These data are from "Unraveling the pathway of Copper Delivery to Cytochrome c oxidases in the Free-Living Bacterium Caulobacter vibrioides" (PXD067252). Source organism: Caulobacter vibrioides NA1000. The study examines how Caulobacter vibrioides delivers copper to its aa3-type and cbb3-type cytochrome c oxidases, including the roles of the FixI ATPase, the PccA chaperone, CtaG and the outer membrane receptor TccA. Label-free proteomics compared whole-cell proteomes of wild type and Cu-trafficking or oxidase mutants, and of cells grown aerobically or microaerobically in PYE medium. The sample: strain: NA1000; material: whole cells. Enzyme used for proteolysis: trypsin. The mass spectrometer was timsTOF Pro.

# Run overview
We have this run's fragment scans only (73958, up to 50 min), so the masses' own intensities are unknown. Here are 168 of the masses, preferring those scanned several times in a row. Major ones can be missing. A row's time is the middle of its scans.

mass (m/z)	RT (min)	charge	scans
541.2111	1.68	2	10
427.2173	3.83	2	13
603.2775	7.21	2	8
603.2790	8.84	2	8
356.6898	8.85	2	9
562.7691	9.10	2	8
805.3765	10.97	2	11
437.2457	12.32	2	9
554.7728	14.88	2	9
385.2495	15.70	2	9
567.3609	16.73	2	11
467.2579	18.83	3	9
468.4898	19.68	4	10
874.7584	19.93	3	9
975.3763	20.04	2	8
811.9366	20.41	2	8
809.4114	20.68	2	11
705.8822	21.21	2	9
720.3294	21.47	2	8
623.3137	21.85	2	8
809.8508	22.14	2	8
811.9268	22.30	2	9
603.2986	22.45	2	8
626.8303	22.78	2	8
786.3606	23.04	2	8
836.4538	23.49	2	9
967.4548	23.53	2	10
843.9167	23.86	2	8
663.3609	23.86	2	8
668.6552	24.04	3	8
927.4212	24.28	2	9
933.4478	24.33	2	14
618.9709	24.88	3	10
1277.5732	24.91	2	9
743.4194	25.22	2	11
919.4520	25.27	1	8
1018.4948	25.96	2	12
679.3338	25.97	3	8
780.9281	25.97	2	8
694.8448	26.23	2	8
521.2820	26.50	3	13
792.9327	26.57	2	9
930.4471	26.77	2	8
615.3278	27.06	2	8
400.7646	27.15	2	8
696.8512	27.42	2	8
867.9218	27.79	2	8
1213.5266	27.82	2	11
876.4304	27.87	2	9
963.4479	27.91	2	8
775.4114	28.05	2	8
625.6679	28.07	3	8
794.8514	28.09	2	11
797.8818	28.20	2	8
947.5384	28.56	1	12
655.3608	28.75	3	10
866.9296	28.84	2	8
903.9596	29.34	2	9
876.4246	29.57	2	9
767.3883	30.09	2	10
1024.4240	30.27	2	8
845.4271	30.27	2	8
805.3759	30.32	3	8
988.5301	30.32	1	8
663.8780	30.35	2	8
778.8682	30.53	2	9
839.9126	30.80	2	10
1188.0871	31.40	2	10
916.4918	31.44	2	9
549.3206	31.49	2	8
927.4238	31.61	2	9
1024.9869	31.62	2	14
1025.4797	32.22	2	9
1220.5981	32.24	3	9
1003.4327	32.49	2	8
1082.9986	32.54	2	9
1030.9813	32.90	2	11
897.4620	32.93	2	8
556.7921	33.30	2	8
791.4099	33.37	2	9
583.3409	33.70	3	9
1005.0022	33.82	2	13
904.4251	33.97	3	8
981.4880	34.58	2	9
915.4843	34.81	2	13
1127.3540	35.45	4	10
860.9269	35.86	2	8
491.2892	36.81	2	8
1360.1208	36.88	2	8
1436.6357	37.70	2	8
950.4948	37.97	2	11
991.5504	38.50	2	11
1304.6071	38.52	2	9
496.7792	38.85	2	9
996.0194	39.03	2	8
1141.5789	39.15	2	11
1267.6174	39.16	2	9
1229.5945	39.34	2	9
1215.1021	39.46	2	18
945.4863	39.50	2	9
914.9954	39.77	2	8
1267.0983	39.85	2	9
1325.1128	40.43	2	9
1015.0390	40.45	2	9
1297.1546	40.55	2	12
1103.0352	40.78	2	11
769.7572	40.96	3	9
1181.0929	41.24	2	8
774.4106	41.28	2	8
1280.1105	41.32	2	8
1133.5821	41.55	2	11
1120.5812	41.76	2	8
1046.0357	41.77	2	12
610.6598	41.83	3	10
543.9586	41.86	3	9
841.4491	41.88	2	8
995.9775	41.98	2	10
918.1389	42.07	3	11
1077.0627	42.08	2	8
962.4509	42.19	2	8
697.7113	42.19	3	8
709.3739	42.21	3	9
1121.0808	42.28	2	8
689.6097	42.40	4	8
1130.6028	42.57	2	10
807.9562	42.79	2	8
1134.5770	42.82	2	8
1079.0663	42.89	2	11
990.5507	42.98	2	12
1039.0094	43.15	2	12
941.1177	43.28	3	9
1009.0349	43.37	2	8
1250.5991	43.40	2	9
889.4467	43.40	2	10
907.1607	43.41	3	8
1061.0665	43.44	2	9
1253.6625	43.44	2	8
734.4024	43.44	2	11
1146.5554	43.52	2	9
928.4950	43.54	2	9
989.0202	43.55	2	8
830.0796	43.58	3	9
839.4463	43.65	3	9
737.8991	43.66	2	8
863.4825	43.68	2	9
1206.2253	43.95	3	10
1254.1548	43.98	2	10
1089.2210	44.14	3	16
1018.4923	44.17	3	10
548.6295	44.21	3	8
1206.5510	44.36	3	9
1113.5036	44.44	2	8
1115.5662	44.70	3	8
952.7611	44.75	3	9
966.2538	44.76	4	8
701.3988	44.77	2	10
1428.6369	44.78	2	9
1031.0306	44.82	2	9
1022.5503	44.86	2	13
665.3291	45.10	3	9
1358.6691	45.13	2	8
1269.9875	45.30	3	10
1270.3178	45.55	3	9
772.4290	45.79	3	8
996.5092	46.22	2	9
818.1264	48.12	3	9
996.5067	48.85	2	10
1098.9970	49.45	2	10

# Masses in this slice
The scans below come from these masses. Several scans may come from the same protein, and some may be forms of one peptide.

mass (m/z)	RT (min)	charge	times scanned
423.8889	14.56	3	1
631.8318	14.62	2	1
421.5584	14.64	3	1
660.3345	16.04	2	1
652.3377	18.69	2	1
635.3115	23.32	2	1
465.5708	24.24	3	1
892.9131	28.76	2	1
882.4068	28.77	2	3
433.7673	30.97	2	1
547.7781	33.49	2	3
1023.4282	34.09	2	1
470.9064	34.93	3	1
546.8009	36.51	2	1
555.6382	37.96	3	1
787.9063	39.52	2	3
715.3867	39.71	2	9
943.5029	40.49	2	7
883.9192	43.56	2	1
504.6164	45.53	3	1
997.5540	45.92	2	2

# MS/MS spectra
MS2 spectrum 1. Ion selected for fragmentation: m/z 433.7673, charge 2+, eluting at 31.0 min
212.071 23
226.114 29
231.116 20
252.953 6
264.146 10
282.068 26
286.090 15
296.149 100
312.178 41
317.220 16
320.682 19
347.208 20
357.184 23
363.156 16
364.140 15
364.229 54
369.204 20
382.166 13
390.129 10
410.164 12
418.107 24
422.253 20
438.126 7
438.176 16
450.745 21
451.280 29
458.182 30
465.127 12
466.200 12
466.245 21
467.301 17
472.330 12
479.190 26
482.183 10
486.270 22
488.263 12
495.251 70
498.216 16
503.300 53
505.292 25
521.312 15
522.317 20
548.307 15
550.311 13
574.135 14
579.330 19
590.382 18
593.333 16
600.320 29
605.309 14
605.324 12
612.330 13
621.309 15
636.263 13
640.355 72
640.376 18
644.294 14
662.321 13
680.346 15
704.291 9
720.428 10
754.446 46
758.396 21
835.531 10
Proposed sequence: LIHWGLK 95%
Explained peaks:
- 317.22: y_3
- 503.30: y_4
- 640.36: y_5
- 320.68: y_5²⁺
- 364.23: b_3
- 550.31: b_4
- 720.43: b_6
- 486.27: y_4-NH3
- 522.32: a_4

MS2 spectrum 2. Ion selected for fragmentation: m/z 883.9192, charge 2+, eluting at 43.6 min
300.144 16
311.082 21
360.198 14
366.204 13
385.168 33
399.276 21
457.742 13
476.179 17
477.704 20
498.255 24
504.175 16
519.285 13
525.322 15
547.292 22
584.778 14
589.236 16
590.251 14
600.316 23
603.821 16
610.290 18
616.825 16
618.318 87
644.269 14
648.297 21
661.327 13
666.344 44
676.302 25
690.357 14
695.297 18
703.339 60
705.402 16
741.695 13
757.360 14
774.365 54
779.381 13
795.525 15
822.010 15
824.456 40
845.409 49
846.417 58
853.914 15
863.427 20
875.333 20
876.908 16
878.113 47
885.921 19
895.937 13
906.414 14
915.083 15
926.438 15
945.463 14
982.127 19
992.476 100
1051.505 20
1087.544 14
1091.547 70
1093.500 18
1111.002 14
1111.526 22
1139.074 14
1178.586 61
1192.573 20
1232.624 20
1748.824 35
Proposed sequence: SLDC[+57.0215]ISVFAADLDGAGR 98%
Explained peaks:
- 360.20: y_4
- 703.34: y_7
- 774.37: y_8
- 845.41: y_9
- 992.48: y_10
- 1091.55: y_11
- 1178.59: y_12
- 476.18: b_4
- 676.30: b_6
- 757.36: b_7-H2O
- 648.30: a_6

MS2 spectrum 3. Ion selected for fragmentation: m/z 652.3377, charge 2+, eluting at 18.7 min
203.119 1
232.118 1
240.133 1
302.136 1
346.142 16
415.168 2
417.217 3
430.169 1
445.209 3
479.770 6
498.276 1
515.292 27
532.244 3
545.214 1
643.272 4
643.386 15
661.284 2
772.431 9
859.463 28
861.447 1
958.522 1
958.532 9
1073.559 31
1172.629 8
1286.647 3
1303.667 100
Proposed sequence: MVDVSEKPATAR 99%
Explained peaks:
- 515.29: y_5
- 643.39: y_6
- 772.43: y_7
- 859.46: y_8
- 958.53: y_9
- 479.77: y_9²⁺
- 1073.56: y_10
- 1172.63: y_11
- 346.14: b_3
- 445.21: b_4
- 532.24: b_5
- 661.28: b_6
- 643.27: b_6-H2O
- 203.12: a_2
- 417.22: a_4
- 1303.67: parent
- 302.14: int DVS

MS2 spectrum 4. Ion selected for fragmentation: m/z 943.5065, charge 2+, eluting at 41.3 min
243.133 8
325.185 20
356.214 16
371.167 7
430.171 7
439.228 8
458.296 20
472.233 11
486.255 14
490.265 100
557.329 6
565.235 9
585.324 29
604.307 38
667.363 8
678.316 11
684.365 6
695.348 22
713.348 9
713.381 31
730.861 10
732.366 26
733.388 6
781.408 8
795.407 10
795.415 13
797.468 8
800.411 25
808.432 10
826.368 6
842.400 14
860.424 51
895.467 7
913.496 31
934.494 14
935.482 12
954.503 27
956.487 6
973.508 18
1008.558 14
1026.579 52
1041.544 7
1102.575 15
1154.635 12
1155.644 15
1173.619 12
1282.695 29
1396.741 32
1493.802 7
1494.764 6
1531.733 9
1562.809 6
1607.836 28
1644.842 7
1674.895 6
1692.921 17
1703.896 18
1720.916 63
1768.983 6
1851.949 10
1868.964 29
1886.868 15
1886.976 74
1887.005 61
Proposed sequence: LDKEVQSLIQQNPNLF 99%
Explained peaks:
- 490.27: y_4
- 604.31: y_5
- 732.37: y_6
- 860.42: y_7
- 973.51: y_8
- 1173.62: y_10
- 486.26: b_4
- 585.32: b_5
- 713.38: b_6
- 800.41: b_7
- 913.50: b_8
- 1026.58: b_9
- 1154.64: b_10
- 1282.70: b_11
- 1396.74: b_12
- 1493.80: b_13
- 1607.84: b_14
- 1720.92: b_15
- 956.49: y_8-NH3
- 795.42: b_14-H2O²⁺
- 1703.90: b_15-NH3
- 557.33: a_5
- 1692.92: a_15
- 934.49: parent-H2O²⁺
- 325.19: int PNL
- 371.17: int QQN
- 439.23: int NPNL
- 1155.64: b_10 iso1

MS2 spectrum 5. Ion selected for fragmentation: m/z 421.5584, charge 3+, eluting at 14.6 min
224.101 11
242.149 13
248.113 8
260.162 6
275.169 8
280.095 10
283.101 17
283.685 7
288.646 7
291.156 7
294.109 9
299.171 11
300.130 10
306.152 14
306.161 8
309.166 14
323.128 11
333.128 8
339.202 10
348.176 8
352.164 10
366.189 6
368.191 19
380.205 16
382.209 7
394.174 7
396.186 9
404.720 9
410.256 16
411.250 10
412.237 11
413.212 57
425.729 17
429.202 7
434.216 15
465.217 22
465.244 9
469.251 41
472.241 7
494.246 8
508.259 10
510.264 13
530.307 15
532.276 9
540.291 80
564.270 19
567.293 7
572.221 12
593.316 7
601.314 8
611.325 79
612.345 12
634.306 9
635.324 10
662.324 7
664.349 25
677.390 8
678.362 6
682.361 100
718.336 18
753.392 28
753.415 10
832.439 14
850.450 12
Proposed sequence: LQGNPAAAAGHGAK 99%
Explained peaks:
- 275.17: y_3
- 469.25: y_5
- 540.29: y_6
- 611.33: y_7
- 306.16: y_7²⁺
- 682.36: y_8
- 753.39: y_9
- 850.45: y_10
- 425.73: y_10²⁺
- 242.15: b_2
- 299.17: b_3
- 413.21: b_4
- 510.26: b_5
- 396.19: b_4-NH3
- 564.27: b_6-NH3
- 300.13: int QGN
- 382.21: int PAAAA

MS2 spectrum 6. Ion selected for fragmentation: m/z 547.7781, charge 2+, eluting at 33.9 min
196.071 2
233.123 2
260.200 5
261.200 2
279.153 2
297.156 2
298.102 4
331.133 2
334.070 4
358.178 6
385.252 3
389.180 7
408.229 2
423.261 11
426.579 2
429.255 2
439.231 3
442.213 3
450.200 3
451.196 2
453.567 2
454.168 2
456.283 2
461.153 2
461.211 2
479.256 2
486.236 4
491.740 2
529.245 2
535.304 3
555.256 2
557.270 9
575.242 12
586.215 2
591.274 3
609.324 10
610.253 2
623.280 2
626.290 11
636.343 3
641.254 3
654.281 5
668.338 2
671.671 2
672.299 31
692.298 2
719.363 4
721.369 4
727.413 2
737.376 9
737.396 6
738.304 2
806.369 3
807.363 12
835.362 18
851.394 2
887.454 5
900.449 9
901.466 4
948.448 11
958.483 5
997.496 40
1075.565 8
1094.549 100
Proposed sequence: none found

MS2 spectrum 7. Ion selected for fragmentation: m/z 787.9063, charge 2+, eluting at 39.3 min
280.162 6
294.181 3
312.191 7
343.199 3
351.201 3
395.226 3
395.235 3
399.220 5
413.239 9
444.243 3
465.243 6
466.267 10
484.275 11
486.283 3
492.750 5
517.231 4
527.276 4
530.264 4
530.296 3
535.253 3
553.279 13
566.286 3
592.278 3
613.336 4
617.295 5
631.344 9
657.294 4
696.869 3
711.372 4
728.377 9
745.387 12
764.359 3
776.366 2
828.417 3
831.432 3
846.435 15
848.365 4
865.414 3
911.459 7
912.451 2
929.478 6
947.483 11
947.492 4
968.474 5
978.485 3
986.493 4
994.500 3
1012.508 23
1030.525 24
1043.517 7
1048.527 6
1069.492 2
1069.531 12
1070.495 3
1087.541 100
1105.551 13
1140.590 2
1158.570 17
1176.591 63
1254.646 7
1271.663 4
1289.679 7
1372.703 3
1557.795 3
Proposed sequence: not identified

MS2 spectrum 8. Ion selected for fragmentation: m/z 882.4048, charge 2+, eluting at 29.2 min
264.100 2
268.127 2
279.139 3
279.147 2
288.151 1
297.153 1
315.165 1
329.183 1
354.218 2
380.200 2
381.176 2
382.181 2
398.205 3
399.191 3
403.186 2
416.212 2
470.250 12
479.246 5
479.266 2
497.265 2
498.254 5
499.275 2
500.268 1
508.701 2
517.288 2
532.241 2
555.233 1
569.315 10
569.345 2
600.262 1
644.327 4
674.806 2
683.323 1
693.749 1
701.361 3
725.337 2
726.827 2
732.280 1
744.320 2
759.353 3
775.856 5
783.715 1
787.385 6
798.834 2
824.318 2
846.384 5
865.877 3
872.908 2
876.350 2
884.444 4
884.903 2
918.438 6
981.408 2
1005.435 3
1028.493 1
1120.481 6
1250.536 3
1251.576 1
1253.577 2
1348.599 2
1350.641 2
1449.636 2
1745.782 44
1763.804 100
Proposed sequence: QSVTVEDSMSMVHASR 99%
Explained peaks:
- 470.25: y_4
- 569.32: y_5
- 787.39: y_7
- 918.44: y_8
- 1120.48: y_10
- 1348.60: y_12
- 674.81: y_12²⁺
- 1449.64: y_13
- 725.34: y_13²⁺
- 315.17: b_3
- 416.21: b_4
- 644.33: b_6
- 759.35: b_7
- 846.38: b_8
- 683.32: y_6-NH3
- 297.15: b_3-H2O
- 398.21: b_4-H2O
- 399.19: b_4-NH3
- 497.27: b_5-H2O
- 498.25: b_5-NH3
- 1763.80: parent

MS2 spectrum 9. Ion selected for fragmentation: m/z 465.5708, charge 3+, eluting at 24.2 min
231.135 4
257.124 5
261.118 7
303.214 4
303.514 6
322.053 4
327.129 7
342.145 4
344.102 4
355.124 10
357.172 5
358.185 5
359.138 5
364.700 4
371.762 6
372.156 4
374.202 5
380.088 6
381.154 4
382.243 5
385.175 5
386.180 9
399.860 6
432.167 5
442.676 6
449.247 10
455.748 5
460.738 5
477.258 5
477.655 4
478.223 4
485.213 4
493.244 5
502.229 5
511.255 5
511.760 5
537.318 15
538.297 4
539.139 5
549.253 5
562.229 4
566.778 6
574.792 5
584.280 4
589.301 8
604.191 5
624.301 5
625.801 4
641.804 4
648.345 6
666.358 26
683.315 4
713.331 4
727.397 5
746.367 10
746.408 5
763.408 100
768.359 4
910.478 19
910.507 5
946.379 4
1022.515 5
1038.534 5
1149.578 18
Proposed sequence: LDQQFPEAYKR 99%
Explained peaks:
- 303.21: y_2
- 537.32: y_4
- 666.36: y_5
- 763.41: y_6
- 910.48: y_7
- 455.75: y_7²⁺
- 1038.53: y_8
- 357.17: b_3
- 449.25: y_3-NH3
- 648.35: y_5-H2O
- 511.26: y_8-NH3²⁺
- 1149.58: y_9-NH3
- 574.79: y_9-H2O²⁺
- 257.12: int QQ
- 502.23: int QFPE
- 589.30: int PEAYK
- 511.76: y_8-NH3²⁺ iso1

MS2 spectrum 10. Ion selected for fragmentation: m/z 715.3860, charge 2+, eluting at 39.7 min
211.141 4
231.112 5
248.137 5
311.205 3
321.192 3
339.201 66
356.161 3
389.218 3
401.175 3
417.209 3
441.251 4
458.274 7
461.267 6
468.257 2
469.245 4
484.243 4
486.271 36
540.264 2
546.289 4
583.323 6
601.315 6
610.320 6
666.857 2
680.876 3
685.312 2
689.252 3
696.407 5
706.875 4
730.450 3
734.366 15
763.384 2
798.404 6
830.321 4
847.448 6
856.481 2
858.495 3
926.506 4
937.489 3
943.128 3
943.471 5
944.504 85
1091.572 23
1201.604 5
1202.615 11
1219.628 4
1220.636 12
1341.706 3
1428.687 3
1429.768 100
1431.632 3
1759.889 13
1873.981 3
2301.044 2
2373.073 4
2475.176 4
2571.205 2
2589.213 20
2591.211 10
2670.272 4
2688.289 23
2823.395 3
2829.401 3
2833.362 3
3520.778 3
Proposed sequence: no confident match

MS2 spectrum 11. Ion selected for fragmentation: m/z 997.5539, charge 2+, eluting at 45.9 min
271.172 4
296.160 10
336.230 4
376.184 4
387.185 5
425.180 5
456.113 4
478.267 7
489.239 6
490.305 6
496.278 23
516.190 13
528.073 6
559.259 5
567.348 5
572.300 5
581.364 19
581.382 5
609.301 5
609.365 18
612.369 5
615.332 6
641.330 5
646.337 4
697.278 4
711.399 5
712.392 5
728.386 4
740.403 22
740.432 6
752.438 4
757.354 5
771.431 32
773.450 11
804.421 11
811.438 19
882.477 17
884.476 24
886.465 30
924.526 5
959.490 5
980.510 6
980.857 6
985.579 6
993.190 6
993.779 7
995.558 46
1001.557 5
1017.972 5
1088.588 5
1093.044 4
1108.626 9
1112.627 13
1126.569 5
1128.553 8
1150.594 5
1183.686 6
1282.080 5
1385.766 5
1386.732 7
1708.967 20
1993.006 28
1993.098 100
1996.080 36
Proposed sequence: DLGPIIMAALIDPDGTLLR 99%
Explained peaks:
- 771.43: y_7
- 886.47: y_8
- 1112.63: y_10
- 1183.69: y_11
- 1385.77: y_13
- 1708.97: y_16
- 496.28: b_5
- 609.37: b_6
- 740.40: b_7
- 811.44: b_8
- 882.48: b_9
- 995.56: b_10
- 271.17: y_2-NH3
- 478.27: b_5-H2O
- 581.36: a_6
- 387.19: int DGTL

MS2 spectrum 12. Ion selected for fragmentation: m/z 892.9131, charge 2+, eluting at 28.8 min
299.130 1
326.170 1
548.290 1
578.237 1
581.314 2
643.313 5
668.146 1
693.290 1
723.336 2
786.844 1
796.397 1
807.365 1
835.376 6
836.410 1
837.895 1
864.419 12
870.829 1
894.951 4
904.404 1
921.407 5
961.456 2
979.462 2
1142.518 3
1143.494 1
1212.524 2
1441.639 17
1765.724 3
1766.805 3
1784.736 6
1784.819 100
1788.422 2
Proposed sequence: LTEPMAYDPADDRYK 90%
Explained peaks:
- 581.31: y_4
- 864.42: y_7
- 979.46: y_8
- 1142.52: y_9
- 1441.64: y_12
- 643.31: b_6
- 921.41: b_8
- 961.46: y_8-H2O
- 326.17: b_3-H2O
- 1784.82: parent

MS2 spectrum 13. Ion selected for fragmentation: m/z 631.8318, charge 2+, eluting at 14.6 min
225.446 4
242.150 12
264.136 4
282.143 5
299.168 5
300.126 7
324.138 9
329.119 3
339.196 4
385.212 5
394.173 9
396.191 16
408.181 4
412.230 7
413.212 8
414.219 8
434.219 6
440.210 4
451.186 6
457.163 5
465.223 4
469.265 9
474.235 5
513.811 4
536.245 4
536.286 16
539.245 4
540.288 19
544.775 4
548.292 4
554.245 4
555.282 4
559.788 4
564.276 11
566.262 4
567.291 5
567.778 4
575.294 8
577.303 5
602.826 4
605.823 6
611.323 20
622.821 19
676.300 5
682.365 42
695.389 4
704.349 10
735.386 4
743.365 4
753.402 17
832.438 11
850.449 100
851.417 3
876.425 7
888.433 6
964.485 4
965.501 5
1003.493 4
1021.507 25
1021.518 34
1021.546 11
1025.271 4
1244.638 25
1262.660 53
The same neutral mass as scan 5, at another charge and at about the same time. Shared peaks include that scan's b_2, b_3, b_4, y_6, y_7, y_8, y_9 and y_10.
Proposed sequence: LQGNPAAAAGHGAK 99%
Explained peaks:
- 412.23: y_4
- 540.29: y_6
- 611.32: y_7
- 682.37: y_8
- 753.40: y_9
- 850.45: y_10
- 964.49: y_11
- 1021.52: y_12
- 575.29: y_13²⁺
- 242.15: b_2
- 299.17: b_3
- 413.21: b_4
- 474.24: y_11-NH3²⁺
- 282.14: b_3-NH3
- 396.19: b_4-NH3
- 564.28: b_6-NH3
- 622.82: parent-H2O²⁺
- 1262.66: parent

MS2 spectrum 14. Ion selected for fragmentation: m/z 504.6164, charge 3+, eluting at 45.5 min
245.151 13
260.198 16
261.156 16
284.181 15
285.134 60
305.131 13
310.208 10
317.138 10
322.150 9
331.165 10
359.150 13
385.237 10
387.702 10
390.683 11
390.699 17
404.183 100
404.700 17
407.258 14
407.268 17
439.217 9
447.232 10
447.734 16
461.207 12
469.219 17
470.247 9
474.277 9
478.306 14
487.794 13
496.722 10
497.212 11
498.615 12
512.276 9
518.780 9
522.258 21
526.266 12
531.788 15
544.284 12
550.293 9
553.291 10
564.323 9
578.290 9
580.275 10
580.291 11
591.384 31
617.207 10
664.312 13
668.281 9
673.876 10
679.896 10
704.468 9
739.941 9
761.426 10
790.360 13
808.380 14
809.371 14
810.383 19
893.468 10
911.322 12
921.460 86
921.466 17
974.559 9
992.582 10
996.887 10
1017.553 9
Proposed sequence: HFHVGTELLAFIK 99%
Explained peaks:
- 260.20: y_2
- 407.27: y_3
- 478.31: y_4
- 591.38: y_5
- 704.47: y_6
- 285.13: b_2
- 578.29: b_5
- 808.38: b_7
- 921.46: b_8
- 553.29: b_10²⁺
- 974.56: y_9-NH3
- 404.18: b_3-H2O
- 331.17: b_6-H2O²⁺
- 790.36: b_7-H2O
- 544.28: b_10-H2O²⁺
- 550.29: a_5
- 893.47: a_8
- 498.62: parent-H2O³⁺

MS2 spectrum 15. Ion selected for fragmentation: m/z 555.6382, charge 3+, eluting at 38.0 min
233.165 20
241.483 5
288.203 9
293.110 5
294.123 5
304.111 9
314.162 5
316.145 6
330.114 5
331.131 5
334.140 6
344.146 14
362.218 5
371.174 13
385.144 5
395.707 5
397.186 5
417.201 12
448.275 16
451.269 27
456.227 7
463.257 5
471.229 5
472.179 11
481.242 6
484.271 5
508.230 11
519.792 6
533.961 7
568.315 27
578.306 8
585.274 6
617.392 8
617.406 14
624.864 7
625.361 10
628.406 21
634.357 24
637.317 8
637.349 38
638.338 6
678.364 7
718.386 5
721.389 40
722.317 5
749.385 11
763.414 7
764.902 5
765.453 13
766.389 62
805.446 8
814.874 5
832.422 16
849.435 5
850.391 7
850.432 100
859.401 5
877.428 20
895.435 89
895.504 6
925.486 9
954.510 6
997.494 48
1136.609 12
Proposed sequence: TSDLIPLC[+57.0215]HPLALSK 90%
Explained peaks:
- 628.41: y_6
- 765.45: y_7
- 925.49: y_8
- 463.26: y_8²⁺
- 519.79: y_9²⁺
- 568.32: y_10²⁺
- 624.86: y_11²⁺
- 304.11: b_3
- 417.20: b_4
- 625.36: y_11²⁺ iso1

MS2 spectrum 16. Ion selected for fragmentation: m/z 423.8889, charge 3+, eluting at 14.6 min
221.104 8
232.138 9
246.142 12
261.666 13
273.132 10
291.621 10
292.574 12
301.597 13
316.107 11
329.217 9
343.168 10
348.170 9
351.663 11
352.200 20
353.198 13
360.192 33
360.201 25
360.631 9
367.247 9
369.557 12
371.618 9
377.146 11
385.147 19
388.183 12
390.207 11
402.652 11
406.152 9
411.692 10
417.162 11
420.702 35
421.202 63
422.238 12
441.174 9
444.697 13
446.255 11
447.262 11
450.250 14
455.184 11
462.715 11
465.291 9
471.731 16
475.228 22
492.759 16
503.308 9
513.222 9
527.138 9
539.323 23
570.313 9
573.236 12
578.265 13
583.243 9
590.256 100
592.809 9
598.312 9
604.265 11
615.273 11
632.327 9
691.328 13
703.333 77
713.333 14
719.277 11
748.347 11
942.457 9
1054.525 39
Proposed sequence: SKLTHIDDQGR 99%
Explained peaks:
- 232.14: y_2
- 360.20: y_3
- 475.23: y_4
- 590.26: y_5
- 703.33: y_6
- 420.70: y_7²⁺
- 1054.53: y_9
- 329.22: b_3
- 343.17: y_3-NH3
- 573.24: y_5-NH3
- 411.69: y_7-H2O²⁺
- 462.72: y_8-NH3²⁺
- 352.20: int LTH

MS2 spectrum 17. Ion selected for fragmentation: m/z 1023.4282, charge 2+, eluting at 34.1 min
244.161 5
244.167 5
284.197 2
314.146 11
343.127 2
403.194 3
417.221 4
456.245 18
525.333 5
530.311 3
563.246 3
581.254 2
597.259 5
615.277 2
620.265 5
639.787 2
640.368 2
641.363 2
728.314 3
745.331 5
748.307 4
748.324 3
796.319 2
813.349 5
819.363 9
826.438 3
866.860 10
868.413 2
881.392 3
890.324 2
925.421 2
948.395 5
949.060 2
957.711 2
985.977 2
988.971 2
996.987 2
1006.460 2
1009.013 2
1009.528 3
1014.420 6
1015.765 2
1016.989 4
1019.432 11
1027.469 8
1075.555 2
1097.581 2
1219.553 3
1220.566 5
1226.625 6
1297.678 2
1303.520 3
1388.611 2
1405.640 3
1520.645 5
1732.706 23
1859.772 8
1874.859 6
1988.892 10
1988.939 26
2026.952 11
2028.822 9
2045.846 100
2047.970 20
Proposed sequence: ANQPEGFDC[+57.0215]PGC[+57.0215]AWPDPK 90%
Explained peaks:
- 244.17: y_2
- 456.25: y_4
- 1027.47: y_9
- 1732.71: y_15
- 866.86: y_15²⁺
- 314.15: b_3
- 597.26: b_6
- 1014.42: parent-H2O²⁺
- 2045.85: parent
Another precursor seems to contribute: VALVAADGESLAEAQSDADGR (2+), giving b_3 284.20, y_6 620.27, b_7 640.37, y_7 748.32, y_8 819.36, y_9 948.40, y_10 1019.43, b_12 1097.58, y_12 1219.55, b_13 1226.63, y_15 1520.65, y_19 1874.86

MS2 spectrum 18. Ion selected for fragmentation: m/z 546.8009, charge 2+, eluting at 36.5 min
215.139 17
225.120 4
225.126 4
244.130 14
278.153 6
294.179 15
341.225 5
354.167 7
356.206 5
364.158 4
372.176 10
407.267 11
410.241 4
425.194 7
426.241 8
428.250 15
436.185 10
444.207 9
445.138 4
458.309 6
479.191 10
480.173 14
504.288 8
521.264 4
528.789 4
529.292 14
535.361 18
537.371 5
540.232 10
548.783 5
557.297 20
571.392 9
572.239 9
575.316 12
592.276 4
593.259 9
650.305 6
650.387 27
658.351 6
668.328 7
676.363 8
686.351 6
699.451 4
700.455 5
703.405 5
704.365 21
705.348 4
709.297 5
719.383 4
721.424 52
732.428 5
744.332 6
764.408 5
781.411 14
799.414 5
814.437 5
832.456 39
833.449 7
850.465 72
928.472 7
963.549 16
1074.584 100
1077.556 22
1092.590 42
Proposed sequence: IEEAAVVYAK 90%
Explained peaks:
- 650.39: y_6
- 721.42: y_7
- 850.47: y_8
- 372.18: b_3
- 832.46: y_8-H2O
- 833.45: y_8-NH3
- 225.13: b_2-H2O
- 354.17: b_3-H2O
- 928.47: b_9-H2O
- 215.14: a_2
- 1092.59: parent
Another precursor seems to contribute: ATHGYVDHVEAATHQLLIGR (4+), giving y_4 458.31, y_5 571.39, y_6 699.45, b_7 744.33

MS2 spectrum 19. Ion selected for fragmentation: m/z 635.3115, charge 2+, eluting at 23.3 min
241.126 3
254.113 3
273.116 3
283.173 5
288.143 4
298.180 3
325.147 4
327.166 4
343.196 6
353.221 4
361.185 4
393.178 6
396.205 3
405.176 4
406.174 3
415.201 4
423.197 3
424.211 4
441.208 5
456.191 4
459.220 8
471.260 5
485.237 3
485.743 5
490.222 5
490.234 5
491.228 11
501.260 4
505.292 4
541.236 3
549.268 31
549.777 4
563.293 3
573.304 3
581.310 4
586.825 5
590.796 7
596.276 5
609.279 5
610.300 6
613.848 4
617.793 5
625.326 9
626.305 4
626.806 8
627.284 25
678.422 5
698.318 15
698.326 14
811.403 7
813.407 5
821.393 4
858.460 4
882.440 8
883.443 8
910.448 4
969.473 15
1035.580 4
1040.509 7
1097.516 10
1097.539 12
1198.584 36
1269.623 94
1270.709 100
Proposed sequence: not identified

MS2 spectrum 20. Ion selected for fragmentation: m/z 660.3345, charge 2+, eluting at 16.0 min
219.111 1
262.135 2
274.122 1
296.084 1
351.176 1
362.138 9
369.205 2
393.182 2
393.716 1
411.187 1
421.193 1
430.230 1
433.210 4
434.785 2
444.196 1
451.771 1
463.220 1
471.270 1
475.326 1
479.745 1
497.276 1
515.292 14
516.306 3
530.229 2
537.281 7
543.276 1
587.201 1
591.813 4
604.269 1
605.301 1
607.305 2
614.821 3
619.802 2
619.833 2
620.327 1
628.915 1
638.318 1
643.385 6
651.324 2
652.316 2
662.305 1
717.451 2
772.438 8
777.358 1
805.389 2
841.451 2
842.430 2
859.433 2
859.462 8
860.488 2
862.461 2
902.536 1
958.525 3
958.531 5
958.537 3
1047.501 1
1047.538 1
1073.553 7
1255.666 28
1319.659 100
Compared with scan 3, this peptide measures about 15.99 Da heavier. Shared peaks include scan 3's y_5, y_6, y_7, y_8, y_9 and y_10. Shifted by that mass: scan 3's b_3 to 362.14.
Proposed sequence: M[+15.9949]VDVSEKPATAR 99%
Explained peaks:
- 515.29: y_5
- 643.39: y_6
- 772.44: y_7
- 859.46: y_8
- 430.23: y_8²⁺
- 958.53: y_9
- 1073.55: y_10
- 537.28: y_10²⁺
- 362.14: b_3
- 497.28: y_5-H2O
- 841.45: y_8-H2O
- 842.43: y_8-NH3
- 530.23: b_5-H2O
- 651.32: parent-H2O²⁺
- 1319.66: parent

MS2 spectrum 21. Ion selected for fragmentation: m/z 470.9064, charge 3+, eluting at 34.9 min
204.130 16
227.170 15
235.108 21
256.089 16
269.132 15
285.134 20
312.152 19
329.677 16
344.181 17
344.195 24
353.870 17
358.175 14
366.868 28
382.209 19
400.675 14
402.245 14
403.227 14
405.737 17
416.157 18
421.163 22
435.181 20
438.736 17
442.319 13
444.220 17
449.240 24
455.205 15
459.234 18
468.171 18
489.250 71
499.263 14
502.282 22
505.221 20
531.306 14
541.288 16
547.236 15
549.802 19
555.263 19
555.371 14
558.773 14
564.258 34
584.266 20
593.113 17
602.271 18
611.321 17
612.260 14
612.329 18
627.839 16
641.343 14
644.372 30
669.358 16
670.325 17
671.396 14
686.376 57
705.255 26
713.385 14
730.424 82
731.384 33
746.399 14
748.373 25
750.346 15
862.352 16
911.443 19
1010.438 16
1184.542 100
Proposed sequence: ILGTDYHMSFVK 90%
Explained peaks:
- 611.32: y_5
- 748.37: y_6
- 911.44: y_7
- 564.26: y_9²⁺
- 1184.54: y_10
- 505.22: y_8-NH3²⁺
- 555.26: y_9-H2O²⁺
- 584.27: y_10-NH3²⁺

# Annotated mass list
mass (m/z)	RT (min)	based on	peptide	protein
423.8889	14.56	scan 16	SKLTHIDDQGR	moaC
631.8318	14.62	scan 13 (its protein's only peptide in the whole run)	LQGNPAAAAGHGAK	Spermidine/putrescine transport system permease protein potC (A0A0H3CED6) (rests on one peptide)
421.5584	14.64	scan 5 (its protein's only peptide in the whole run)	LQGNPAAAAGHGAK	Spermidine/putrescine transport system permease protein potC (A0A0H3CED6) (rests on one peptide)
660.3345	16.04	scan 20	M[+15.9949]VDVSEKPATAR	moaC
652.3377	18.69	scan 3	MVDVSEKPATAR	moaC
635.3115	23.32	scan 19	unassigned	-
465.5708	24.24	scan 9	LDQQFPEAYKR	Methyl-accepting chemotaxis protein (A0A0H3C535)
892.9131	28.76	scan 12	LTEPMAYDPADDRYK	NAD-dependent formate dehydrogenase alpha subunit (A0A0H3C930)
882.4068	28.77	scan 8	QSVTVEDSMSMVHASR	NAD-dependent formate dehydrogenase alpha subunit (A0A0H3C930)
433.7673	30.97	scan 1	LIHWGLK	Uncharacterized protein (A0A0H3C6S5)
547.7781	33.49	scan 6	unassigned	-
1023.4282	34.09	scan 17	ANQPEGFDC[+57.0215]PGC[+57.0215]AWPDPK	NAD-dependent formate dehydrogenase alpha subunit (A0A0H3C930)
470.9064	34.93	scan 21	ILGTDYHMSFVK	Uncharacterized protein (A0A0H3C6S5)
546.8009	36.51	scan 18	IEEAAVVYAK	NAD-dependent formate dehydrogenase alpha subunit (A0A0H3C930)
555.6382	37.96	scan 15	TSDLIPLC[+57.0215]HPLALSK	moaC
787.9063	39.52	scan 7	unassigned	-
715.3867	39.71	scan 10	unassigned	-
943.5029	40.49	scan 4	LDKEVQSLIQQNPNLF	YnbE-like lipoprotein (A0A0H3CDP7)
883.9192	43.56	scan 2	SLDC[+57.0215]ISVFAADLDGAGR	Allophanate hydrolase (A0A0H3CAL6)
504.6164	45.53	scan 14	HFHVGTELLAFIK	Uncharacterized protein (A0A0H3C6S5)
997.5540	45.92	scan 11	DLGPIIMAALIDPDGTLLR	Bleomycin resistance protein (A0A0H3CA71)

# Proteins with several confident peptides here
- Scans 1, 14 and 21: 3 peptides of Uncharacterized protein (CCNA_00906, A0A0H3C6S5). These scans cover residues 85-91, 105-117 and 239-250 of its 304 residues.
- Scans 3, 15, 16 and 20: 3 peptides of Cyclic pyranopterin monophosphate synthase (moaC, B8GWX1). These scans cover residues 2-12, 15-26 and 69-83 of its 158 residues.
- Scans 8, 12, 17 and 18: 4 peptides of NAD-dependent formate dehydrogenase alpha subunit (CCNA_01301, A0A0H3C930). These scans cover residues 45-62, 113-127, 347-356 and 522-537 of its 762 residues.